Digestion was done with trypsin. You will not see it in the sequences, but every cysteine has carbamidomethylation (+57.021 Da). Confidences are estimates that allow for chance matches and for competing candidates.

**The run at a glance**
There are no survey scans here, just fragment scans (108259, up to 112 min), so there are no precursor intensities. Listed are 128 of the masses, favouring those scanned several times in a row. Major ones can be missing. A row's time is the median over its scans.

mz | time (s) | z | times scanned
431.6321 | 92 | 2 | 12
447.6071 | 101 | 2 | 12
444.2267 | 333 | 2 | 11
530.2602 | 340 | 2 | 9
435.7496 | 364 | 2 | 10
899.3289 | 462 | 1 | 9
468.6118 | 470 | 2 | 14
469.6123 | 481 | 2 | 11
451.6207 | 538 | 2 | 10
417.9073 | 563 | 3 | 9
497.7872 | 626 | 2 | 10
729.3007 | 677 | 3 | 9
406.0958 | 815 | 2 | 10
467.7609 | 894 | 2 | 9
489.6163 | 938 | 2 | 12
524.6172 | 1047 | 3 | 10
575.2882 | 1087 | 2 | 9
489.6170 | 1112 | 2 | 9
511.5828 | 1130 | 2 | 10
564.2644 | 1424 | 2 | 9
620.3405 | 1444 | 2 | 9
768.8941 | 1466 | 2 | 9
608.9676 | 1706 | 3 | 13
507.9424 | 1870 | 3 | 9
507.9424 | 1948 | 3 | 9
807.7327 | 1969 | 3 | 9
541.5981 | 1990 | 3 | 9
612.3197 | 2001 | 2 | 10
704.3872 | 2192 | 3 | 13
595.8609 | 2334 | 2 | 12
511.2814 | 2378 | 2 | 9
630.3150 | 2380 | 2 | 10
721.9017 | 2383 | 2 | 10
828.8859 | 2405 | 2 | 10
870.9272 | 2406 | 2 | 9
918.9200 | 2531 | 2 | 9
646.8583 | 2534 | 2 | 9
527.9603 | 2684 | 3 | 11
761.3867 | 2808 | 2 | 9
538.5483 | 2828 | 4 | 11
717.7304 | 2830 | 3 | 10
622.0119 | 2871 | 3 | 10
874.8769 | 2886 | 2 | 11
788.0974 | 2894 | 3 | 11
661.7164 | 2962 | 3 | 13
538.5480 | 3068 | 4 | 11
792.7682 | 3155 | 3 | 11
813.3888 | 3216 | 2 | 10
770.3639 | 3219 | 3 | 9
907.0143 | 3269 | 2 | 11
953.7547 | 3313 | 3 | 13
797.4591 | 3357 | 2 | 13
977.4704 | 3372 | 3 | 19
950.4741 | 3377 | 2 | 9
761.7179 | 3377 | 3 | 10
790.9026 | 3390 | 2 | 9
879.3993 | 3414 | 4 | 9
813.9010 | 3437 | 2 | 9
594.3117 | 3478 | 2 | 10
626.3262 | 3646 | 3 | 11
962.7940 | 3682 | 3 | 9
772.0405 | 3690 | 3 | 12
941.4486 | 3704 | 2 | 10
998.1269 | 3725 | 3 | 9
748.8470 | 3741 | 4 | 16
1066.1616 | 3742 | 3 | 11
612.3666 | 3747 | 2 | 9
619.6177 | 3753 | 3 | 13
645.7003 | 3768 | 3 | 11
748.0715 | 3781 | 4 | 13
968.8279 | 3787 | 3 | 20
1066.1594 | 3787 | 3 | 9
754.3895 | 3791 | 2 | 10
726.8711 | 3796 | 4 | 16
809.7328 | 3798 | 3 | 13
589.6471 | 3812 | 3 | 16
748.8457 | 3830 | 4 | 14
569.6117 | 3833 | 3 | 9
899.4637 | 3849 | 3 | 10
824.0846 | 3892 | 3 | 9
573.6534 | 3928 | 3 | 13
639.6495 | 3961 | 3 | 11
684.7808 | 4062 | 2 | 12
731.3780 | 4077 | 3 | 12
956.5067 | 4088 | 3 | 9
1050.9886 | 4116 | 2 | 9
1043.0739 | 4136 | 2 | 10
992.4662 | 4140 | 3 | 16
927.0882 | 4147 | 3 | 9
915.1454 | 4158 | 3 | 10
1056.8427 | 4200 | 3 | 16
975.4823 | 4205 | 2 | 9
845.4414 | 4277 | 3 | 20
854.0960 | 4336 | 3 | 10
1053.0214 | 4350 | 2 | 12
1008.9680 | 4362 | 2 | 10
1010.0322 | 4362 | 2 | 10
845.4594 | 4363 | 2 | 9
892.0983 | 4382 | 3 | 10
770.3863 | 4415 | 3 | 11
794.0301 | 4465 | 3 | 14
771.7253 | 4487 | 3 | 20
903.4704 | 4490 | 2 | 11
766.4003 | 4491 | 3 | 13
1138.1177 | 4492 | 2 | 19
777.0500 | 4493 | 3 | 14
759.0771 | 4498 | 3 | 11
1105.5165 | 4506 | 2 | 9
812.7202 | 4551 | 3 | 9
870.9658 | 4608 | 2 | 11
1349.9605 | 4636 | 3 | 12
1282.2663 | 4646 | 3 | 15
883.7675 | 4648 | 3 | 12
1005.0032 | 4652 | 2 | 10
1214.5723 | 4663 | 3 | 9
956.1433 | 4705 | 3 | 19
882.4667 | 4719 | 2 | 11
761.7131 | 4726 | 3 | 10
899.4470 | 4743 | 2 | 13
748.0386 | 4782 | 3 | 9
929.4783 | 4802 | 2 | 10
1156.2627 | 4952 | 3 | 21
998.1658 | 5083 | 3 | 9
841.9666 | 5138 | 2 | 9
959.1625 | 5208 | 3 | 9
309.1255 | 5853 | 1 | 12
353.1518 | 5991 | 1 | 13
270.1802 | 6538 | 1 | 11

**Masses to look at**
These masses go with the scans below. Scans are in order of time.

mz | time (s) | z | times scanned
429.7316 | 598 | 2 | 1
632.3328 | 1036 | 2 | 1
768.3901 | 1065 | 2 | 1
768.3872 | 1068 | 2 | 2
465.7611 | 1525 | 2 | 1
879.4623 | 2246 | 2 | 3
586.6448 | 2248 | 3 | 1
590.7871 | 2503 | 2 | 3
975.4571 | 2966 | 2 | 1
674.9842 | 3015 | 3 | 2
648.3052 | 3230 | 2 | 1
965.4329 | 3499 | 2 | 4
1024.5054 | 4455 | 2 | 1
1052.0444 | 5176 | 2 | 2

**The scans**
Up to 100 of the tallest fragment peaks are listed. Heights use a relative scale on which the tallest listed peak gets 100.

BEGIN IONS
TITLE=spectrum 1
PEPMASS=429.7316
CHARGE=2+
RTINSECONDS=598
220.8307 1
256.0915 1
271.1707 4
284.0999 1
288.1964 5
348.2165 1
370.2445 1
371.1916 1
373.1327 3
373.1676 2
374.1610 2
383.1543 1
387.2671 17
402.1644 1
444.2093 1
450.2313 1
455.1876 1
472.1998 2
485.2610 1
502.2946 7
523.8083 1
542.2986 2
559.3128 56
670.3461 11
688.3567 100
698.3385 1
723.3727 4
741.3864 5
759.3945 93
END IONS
Peptide matches:
  VAEGDVIR: 0.99
Annotated peaks: 688.3567 = y6, 759.3945 = y7, 559.3128 = y5, 387.2671 = y3, 670.3461 = y6-H2O, 502.2946 = y4, 741.3864 = y7-H2O, 271.1707 = y2-NH3, 373.1327 = internal-AEGD, 472.1998 = b5, 370.2445 = y3-NH3, 371.1916 = y7-H2O 2+

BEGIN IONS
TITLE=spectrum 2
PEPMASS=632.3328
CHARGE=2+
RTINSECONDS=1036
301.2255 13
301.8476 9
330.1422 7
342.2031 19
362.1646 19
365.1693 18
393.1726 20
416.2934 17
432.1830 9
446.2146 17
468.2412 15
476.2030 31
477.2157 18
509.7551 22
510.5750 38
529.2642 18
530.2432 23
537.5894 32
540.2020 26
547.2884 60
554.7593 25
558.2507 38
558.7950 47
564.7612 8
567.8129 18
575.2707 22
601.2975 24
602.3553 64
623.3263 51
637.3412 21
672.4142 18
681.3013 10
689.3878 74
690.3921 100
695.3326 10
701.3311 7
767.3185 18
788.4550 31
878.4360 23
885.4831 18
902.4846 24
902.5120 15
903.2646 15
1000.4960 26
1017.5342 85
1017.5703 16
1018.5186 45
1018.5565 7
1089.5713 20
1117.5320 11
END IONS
Peptide matches:
  FVDNVSGEIKR: 0.99
Annotated peaks: 1017.5342 = y9, 689.3878 = y6, 602.3553 = y5, 623.3263 = parent-H2O 2+, 558.7950 = y10 2+, 558.2507 = b5-NH3, 476.2030 = b4, 788.4550 = y7, 1000.4960 = y9-NH3, 575.2707 = b5, 1089.5713 = b10, 362.1646 = b3, 885.4831 = y8-NH3, 416.2934 = y3, 902.5120 = y8, 701.3311 = b7-H2O

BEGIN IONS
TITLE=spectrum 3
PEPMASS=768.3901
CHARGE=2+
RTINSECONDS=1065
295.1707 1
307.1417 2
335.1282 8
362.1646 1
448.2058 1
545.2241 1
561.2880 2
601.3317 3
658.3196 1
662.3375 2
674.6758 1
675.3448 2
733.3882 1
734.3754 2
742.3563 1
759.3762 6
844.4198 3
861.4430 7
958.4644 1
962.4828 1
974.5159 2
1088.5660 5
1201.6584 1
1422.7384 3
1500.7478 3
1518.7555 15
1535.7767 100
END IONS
Peptide matches:
  NGYLNIQATREEK: 0.99
Annotated peaks: 1535.7767 = parent, 861.4430 = y7, 759.3762 = parent-H2O 2+, 1088.5660 = y9, 601.3317 = y10 2+, 844.4198 = y7-NH3, 974.5159 = y8, 675.3448 = b6, 662.3375 = y5, 307.1417 = a3, 561.2880 = y4, 958.4644 = b9-NH3, 1201.6584 = y10, 733.3882 = y6, 658.3196 = b6-NH3

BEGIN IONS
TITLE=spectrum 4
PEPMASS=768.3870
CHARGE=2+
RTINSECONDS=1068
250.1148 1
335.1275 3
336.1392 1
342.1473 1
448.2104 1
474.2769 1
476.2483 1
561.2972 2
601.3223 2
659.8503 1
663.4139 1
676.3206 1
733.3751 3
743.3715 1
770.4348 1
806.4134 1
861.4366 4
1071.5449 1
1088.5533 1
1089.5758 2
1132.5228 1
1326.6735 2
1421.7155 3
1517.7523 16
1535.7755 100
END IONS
The same precursor as scan 3 and at about the same time. Recurring here: scan 3's y4, y6, y7, y9 and y10 2+.
Peptide matches:
  NGYLNIQATREEK: 0.90
Annotated peaks: 861.4366 = y7, 335.1275 = b3, 1421.7155 = y12, 733.3751 = y6, 561.2972 = y4, 601.3223 = y10 2+, 448.2104 = b4, 1088.5533 = y9, 1071.5449 = y9-NH3

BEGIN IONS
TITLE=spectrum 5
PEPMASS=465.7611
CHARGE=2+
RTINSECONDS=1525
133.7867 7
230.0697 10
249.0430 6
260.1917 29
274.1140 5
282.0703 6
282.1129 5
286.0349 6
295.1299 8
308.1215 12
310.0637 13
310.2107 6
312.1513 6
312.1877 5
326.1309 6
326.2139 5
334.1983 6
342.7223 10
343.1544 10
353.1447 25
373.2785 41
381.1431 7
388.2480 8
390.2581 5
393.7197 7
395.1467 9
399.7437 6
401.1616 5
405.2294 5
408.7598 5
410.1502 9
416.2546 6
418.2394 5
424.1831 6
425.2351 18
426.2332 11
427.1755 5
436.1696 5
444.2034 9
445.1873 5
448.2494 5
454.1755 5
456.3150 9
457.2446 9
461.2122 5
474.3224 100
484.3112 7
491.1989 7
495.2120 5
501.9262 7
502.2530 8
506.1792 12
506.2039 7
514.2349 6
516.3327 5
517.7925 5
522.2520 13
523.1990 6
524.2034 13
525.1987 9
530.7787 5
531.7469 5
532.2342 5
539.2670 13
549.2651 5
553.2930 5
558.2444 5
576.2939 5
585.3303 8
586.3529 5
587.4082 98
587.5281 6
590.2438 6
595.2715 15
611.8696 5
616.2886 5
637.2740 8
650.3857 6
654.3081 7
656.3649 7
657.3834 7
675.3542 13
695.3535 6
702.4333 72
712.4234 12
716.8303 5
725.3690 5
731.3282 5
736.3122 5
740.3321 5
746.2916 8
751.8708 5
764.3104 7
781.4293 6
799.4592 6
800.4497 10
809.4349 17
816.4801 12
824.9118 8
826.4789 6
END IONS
Peptide matches:
  NNDITLLK: 0.99
Annotated peaks: 474.3224 = y4, 587.4082 = y5, 702.4333 = y6, 373.2785 = y3, 260.1917 = y2, 816.4801 = y7, 342.7223 = y6-H2O 2+, 456.3150 = y4-H2O, 457.2446 = parent-NH3 2+, 444.2034 = internal-NDIT, 654.3081 = b6-NH3, 399.7437 = y7-H2O 2+, 799.4592 = y7-NH3, 558.2444 = b5

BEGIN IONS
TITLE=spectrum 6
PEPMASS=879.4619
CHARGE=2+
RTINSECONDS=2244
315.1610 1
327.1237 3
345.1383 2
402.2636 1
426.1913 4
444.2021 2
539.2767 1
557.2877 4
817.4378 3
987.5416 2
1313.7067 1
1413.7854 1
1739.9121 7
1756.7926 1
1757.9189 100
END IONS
Peptide matches:
  ENTVIVDGLGDKDAIAK: 0.90
Annotated peaks: 1757.9189 = parent, 557.2877 = b5, 426.1913 = b4-H2O, 327.1237 = b3-H2O, 817.4378 = y8, 444.2021 = b4, 345.1383 = b3, 987.5416 = y10, 1413.7854 = y14, 402.2636 = y4, 539.2767 = b5-H2O

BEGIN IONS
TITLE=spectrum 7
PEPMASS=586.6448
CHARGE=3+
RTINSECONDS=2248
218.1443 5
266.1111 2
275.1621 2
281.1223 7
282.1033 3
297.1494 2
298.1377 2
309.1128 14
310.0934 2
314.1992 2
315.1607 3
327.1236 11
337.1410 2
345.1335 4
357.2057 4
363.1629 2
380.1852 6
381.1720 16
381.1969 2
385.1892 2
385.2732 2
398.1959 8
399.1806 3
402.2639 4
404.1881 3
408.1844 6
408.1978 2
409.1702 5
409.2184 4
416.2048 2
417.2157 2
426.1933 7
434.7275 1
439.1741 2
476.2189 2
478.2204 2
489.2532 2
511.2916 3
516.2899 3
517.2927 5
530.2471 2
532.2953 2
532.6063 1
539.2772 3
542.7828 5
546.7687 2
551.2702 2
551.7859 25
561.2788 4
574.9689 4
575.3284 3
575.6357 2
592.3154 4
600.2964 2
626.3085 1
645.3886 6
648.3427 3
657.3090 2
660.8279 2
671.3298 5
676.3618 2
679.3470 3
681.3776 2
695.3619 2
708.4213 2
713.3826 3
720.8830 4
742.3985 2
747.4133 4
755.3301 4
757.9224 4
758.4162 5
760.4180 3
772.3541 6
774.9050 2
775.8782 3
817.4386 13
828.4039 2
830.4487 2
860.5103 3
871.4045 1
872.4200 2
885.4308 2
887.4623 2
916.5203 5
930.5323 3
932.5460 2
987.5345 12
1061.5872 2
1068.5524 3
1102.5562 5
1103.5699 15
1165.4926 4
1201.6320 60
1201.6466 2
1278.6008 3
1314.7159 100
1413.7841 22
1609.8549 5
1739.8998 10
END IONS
Same neutral mass as scan 6, in a different charge state and at about the same time. The peaks in common include scan 6's b3, y4, y8, y10 and y14.
Peptide matches:
  ENTVIVDGLGDKDAIAK: 0.99
Annotated peaks: 1314.7159 = y13, 551.7859 = y11 2+, 1413.7841 = y14, 817.4386 = y8, 987.5345 = y10, 327.1236 = b3-H2O, 426.1933 = b4-H2O, 645.3886 = y6, 1102.5562 = y11, 218.1443 = y2, 517.2927 = y5, 542.7828 = y11-H2O 2+, 757.9224 = y15 2+, 402.2639 = y4, 345.1335 = b3, 592.3154 = y12-H2O 2+, 409.2184 = y8 2+, 539.2772 = b5-H2O, 760.4180 = y7, 930.5323 = y9, 314.1992 = y6-H2O 2+, 828.4039 = b8, 742.3985 = y7-H2O, 1201.6466 = y12

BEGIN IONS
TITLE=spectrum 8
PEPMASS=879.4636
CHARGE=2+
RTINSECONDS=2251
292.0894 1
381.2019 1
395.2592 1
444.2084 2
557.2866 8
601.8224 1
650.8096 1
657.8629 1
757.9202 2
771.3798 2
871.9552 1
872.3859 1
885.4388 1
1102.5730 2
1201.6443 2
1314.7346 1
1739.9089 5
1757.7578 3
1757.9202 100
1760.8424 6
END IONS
Same neutral mass as scan 7, at another charge and at about the same time. Recurring here: that scan's y11, y12, y13 and y15 2+.
Peptide matches:
  ENTVIVDGLGDKDAIAK: 0.90
Annotated peaks: 1757.9202 = parent, 557.2866 = b5, 1201.6443 = y12, 1102.5730 = y11, 444.2084 = b4, 771.3798 = b7, 757.9202 = y15 2+, 1314.7346 = y13, 657.8629 = y13 2+

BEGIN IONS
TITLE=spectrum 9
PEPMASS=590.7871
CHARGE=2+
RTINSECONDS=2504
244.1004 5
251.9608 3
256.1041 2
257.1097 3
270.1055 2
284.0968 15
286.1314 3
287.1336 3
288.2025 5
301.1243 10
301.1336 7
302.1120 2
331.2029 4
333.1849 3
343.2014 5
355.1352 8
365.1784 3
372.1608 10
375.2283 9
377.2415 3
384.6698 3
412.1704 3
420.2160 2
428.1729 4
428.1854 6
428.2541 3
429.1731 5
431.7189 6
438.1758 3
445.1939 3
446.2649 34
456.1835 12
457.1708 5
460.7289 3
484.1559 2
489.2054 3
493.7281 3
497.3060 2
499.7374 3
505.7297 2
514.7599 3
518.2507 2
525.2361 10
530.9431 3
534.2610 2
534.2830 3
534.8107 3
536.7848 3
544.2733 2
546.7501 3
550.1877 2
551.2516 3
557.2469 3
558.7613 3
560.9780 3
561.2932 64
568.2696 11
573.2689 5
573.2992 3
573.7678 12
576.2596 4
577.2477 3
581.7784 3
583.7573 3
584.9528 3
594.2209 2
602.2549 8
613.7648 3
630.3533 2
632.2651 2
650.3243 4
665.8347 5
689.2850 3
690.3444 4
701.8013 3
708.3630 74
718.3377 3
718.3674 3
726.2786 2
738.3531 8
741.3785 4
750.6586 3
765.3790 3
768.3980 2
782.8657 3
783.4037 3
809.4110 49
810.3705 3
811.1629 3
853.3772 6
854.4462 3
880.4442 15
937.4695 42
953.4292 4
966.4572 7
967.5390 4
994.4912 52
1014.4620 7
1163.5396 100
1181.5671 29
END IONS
Peptide matches: unidentified

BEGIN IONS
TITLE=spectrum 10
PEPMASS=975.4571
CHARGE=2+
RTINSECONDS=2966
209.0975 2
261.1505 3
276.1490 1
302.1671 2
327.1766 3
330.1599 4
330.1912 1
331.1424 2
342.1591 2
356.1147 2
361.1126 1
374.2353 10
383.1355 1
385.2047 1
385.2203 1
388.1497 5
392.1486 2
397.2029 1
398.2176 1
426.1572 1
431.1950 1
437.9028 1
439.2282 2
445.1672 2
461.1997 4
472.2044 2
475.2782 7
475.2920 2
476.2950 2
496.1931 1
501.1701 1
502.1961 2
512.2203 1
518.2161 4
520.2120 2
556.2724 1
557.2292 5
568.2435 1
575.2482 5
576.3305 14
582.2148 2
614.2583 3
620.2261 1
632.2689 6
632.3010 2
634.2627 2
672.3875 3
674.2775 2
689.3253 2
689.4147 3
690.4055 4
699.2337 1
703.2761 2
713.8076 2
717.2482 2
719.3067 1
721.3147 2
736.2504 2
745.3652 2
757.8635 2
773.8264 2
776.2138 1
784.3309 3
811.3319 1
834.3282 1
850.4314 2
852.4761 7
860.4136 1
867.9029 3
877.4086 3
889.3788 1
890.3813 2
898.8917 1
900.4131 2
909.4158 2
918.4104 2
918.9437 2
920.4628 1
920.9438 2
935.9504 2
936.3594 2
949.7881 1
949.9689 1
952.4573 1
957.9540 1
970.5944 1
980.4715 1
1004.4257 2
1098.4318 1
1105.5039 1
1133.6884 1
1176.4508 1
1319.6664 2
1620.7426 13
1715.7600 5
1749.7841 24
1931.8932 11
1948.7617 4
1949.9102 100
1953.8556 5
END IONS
Peptide matches:
  TVEMGGGSDTYYITTLNK: 0.99
Annotated peaks: 1949.9102 = parent, 1749.7841 = y16, 576.3305 = y5, 1620.7426 = y15, 374.2353 = y3, 852.4761 = y7, 632.2689 = b7, 557.2292 = b6-H2O, 575.2482 = b6, 330.1599 = b3, 518.2161 = b5, 461.1997 = b4, 689.4147 = y6, 614.2583 = b7-H2O, 261.1505 = y2, 672.3875 = y6-NH3, 302.1671 = a3, 475.2920 = y4, 745.3652 = y14 2+, 834.3282 = b9, 1098.4318 = b11, 719.3067 = b8

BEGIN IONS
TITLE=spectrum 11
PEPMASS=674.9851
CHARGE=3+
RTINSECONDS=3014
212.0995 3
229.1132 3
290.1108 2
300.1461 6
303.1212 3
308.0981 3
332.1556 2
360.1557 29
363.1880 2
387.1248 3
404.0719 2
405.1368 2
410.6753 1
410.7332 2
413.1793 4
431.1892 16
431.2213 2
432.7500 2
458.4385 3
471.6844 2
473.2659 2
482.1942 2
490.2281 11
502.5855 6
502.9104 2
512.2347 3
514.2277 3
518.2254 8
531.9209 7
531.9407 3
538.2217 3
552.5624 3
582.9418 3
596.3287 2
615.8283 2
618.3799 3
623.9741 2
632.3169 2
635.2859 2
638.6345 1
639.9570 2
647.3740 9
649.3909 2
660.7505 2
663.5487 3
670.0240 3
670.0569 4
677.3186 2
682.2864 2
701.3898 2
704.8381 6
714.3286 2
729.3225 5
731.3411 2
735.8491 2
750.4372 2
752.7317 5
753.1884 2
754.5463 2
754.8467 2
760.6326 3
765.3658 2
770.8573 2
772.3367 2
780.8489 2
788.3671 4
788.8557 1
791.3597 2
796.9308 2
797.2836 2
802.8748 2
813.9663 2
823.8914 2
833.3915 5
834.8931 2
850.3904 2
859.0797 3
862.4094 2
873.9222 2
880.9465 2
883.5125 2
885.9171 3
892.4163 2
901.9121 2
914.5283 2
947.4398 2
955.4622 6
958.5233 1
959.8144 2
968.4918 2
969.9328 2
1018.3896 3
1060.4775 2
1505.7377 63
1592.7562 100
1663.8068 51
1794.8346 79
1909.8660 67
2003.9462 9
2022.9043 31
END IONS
Peptide matches:
  IDMASPNMNMRDPVIYR: 0.90
Annotated peaks: 1592.7562 = y13, 1794.8346 = y15, 1909.8660 = y16, 1505.7377 = y12, 1663.8068 = y14, 360.1557 = b3, 431.1892 = b4, 490.2281 = a5, 647.3740 = y5, 518.2254 = b5, 704.8381 = y11 2+, 729.3225 = b7, 788.3671 = y13-NH3 2+, 413.1793 = b4-H2O, 229.1132 = b2, 823.8914 = y14-NH3 2+, 834.8931 = b15-NH3 2+, 332.1556 = a3

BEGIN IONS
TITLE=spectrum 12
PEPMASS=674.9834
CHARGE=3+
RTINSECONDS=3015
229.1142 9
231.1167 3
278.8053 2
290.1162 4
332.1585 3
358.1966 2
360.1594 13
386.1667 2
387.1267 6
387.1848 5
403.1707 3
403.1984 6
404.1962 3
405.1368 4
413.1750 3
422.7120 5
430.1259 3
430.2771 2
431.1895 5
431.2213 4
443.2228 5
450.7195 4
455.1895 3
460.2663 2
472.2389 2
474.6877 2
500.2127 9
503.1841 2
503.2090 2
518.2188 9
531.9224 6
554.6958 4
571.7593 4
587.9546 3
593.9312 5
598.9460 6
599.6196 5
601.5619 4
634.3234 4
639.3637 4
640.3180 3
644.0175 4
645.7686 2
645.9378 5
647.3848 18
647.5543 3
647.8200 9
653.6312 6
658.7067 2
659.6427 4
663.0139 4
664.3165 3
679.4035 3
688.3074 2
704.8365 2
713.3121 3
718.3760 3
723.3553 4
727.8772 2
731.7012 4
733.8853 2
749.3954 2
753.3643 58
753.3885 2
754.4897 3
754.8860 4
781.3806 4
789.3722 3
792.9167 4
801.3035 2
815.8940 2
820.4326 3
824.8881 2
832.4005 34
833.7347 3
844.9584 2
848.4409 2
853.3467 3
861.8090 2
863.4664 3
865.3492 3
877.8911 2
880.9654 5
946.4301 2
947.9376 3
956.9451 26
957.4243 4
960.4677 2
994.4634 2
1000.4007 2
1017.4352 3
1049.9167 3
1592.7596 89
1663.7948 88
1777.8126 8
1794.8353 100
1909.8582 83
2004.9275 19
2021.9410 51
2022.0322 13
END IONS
Same precursor as scan 11 and at about the same time. Recurring here: scan 11's b4, b5, y5, y11 2+, y13, y14, y15 and y16.
Peptide matches:
  IDMASPNMNMRDPVIYR: 0.99
Annotated peaks: 1794.8353 = y15, 1592.7596 = y13, 1663.7948 = y14, 1909.8582 = y16, 753.3643 = y12 2+, 832.4005 = y14 2+, 647.3848 = y5, 360.1594 = b3, 647.8200 = y10 2+, 229.1142 = b2, 500.2127 = b5-H2O, 518.2188 = b5, 1777.8126 = y15-NH3, 403.1984 = a4, 598.9460 = y15 3+, 431.1895 = b4, 290.1162 = internal-MAS, 332.1585 = a3, 403.1707 = internal-MRD, 704.8365 = y11 2+, 946.4301 = y16-H2O 2+

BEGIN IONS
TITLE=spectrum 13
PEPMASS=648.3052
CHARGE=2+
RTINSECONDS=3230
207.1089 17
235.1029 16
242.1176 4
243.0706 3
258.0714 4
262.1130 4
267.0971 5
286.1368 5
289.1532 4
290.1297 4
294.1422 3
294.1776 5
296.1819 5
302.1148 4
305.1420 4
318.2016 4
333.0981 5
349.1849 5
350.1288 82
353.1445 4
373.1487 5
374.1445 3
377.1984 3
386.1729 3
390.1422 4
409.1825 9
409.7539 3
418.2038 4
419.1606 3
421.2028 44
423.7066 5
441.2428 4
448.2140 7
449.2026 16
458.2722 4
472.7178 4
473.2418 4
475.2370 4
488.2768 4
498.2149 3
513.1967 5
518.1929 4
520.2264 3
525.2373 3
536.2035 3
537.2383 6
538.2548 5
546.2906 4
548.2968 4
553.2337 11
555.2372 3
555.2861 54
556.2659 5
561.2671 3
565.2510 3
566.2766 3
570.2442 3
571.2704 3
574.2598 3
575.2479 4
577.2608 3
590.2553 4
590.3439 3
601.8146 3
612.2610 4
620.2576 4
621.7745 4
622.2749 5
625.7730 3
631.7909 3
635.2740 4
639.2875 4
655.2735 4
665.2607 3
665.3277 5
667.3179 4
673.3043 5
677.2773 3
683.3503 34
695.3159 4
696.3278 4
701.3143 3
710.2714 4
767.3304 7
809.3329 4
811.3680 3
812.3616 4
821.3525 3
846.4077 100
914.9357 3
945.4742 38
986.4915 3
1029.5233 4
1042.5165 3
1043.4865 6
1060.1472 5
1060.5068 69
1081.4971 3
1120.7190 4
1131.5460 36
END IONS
Peptide matches:
  YADVYQNFFK at M+1: 0.99
Annotated peaks: 846.4077 = y6, 350.1288 = b3, 1060.5068 = y8, 555.2861 = y4, 421.2028 = a4, 945.4742 = y7, 1131.5460 = y9, 683.3503 = y5, 207.1089 = a2, 235.1029 = b2, 449.2026 = b4, 553.2337 = internal-YQNF, 409.1825 = internal-NFF, 537.2383 = internal-QNFF, 1043.4865 = y8-NH3, 423.7066 = y6 2+, 286.1368 = internal-ADV, 294.1776 = y2, 538.2548 = y4-NH3, 473.2418 = y7 2+, 441.2428 = y3, 612.2610 = b5, 639.2875 = parent-NH3 2+, 1042.5165 = y8-H2O, 566.2766 = y9 2+

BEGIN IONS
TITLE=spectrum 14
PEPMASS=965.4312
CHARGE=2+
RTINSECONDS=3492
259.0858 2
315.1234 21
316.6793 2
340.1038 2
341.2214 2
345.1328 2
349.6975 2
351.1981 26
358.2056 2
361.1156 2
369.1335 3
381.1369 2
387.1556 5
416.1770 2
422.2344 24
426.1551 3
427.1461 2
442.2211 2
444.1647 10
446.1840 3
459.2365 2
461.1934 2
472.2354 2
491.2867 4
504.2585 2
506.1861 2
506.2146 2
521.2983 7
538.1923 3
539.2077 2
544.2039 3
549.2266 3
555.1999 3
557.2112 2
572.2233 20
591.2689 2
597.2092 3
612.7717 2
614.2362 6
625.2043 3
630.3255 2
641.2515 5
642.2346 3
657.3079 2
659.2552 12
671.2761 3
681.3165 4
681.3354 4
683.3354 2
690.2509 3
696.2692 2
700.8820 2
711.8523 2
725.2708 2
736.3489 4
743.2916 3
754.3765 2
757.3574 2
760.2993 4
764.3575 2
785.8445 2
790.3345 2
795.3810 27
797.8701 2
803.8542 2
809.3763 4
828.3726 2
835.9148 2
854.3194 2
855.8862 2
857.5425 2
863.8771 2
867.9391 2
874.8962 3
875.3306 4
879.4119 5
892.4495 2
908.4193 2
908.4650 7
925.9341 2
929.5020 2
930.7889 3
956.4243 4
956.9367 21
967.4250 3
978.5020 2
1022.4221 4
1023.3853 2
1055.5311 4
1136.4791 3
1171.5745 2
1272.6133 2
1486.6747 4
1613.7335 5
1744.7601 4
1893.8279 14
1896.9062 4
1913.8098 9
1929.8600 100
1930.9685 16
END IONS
Peptide matches:
  NAEEQSTDFINCVAFGK: 0.99
Annotated peaks: 795.3810 = y7, 351.1981 = y3, 422.2344 = y4, 315.1234 = b3, 956.9367 = parent-NH3 2+, 572.2233 = b5, 659.2552 = b6, 444.1647 = b4, 521.2983 = y5, 908.4650 = y8, 641.2515 = b6-H2O, 956.4243 = parent-H2O 2+, 681.3354 = y6, 1055.5311 = y9, 1744.7601 = y15, 1022.4221 = b9, 1486.6747 = y13, 760.2993 = b7, 875.3306 = b8, 743.2916 = b7-NH3, 426.1551 = b4-H2O, 642.2346 = b6-NH3, 446.1840 = internal-EQST, 555.1999 = b5-NH3, 863.8771 = y15-H2O 2+, 427.1461 = b4-NH3, 908.4193 = y16 2+

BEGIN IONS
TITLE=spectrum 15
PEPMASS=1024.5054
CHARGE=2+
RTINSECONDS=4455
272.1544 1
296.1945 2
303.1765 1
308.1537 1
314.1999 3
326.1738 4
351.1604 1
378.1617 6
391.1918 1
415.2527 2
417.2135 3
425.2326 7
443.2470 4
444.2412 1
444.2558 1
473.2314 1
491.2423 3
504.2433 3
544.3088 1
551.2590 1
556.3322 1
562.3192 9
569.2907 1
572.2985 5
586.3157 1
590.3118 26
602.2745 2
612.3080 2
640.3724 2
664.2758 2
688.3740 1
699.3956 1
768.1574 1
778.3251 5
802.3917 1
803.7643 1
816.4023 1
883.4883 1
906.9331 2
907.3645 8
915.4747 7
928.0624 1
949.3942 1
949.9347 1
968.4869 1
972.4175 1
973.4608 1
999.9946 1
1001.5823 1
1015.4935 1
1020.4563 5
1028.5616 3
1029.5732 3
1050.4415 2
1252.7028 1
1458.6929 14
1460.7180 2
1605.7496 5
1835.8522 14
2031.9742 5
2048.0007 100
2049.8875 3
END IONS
Peptide matches: unidentified

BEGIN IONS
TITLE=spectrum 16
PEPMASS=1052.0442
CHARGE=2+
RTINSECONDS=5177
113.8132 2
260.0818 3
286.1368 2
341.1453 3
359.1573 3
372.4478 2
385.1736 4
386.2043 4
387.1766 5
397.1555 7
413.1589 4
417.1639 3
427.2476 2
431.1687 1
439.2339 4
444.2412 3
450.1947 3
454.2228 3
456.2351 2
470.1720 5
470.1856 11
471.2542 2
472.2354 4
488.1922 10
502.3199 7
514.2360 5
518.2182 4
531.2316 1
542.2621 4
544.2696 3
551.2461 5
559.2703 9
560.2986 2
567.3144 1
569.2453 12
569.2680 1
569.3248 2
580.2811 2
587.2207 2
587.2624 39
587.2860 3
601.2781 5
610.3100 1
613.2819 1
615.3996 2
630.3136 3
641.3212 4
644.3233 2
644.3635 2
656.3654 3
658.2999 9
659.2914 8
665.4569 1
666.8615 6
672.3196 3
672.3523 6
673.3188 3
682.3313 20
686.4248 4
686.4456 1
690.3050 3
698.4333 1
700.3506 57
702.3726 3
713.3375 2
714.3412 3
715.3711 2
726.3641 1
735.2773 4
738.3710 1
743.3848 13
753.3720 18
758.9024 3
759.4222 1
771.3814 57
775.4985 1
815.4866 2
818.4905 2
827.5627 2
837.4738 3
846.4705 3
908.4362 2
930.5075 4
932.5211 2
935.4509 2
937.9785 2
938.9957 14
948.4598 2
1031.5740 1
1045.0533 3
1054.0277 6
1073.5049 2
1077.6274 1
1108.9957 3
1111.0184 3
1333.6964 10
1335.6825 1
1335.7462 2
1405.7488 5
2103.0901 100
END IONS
Peptide matches: no reliable match

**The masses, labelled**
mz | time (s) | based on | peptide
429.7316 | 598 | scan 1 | VAEGDVIR
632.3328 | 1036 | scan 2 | FVDNVSGEIKR
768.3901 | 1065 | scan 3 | NGYLNIQATREEK
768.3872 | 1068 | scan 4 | NGYLNIQATREEK
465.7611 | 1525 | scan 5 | NNDITLLK
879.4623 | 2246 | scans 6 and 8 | ENTVIVDGLGDKDAIAK
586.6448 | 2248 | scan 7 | ENTVIVDGLGDKDAIAK
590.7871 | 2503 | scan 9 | unknown
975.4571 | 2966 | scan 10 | TVEMGGGSDTYYITTLNK
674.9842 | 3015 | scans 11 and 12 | IDMASPNMNMRDPVIYR
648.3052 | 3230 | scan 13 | YADVYQNFFK at M+1
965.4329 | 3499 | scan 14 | NAEEQSTDFINCVAFGK
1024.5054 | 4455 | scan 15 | unknown
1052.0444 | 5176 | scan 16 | unknown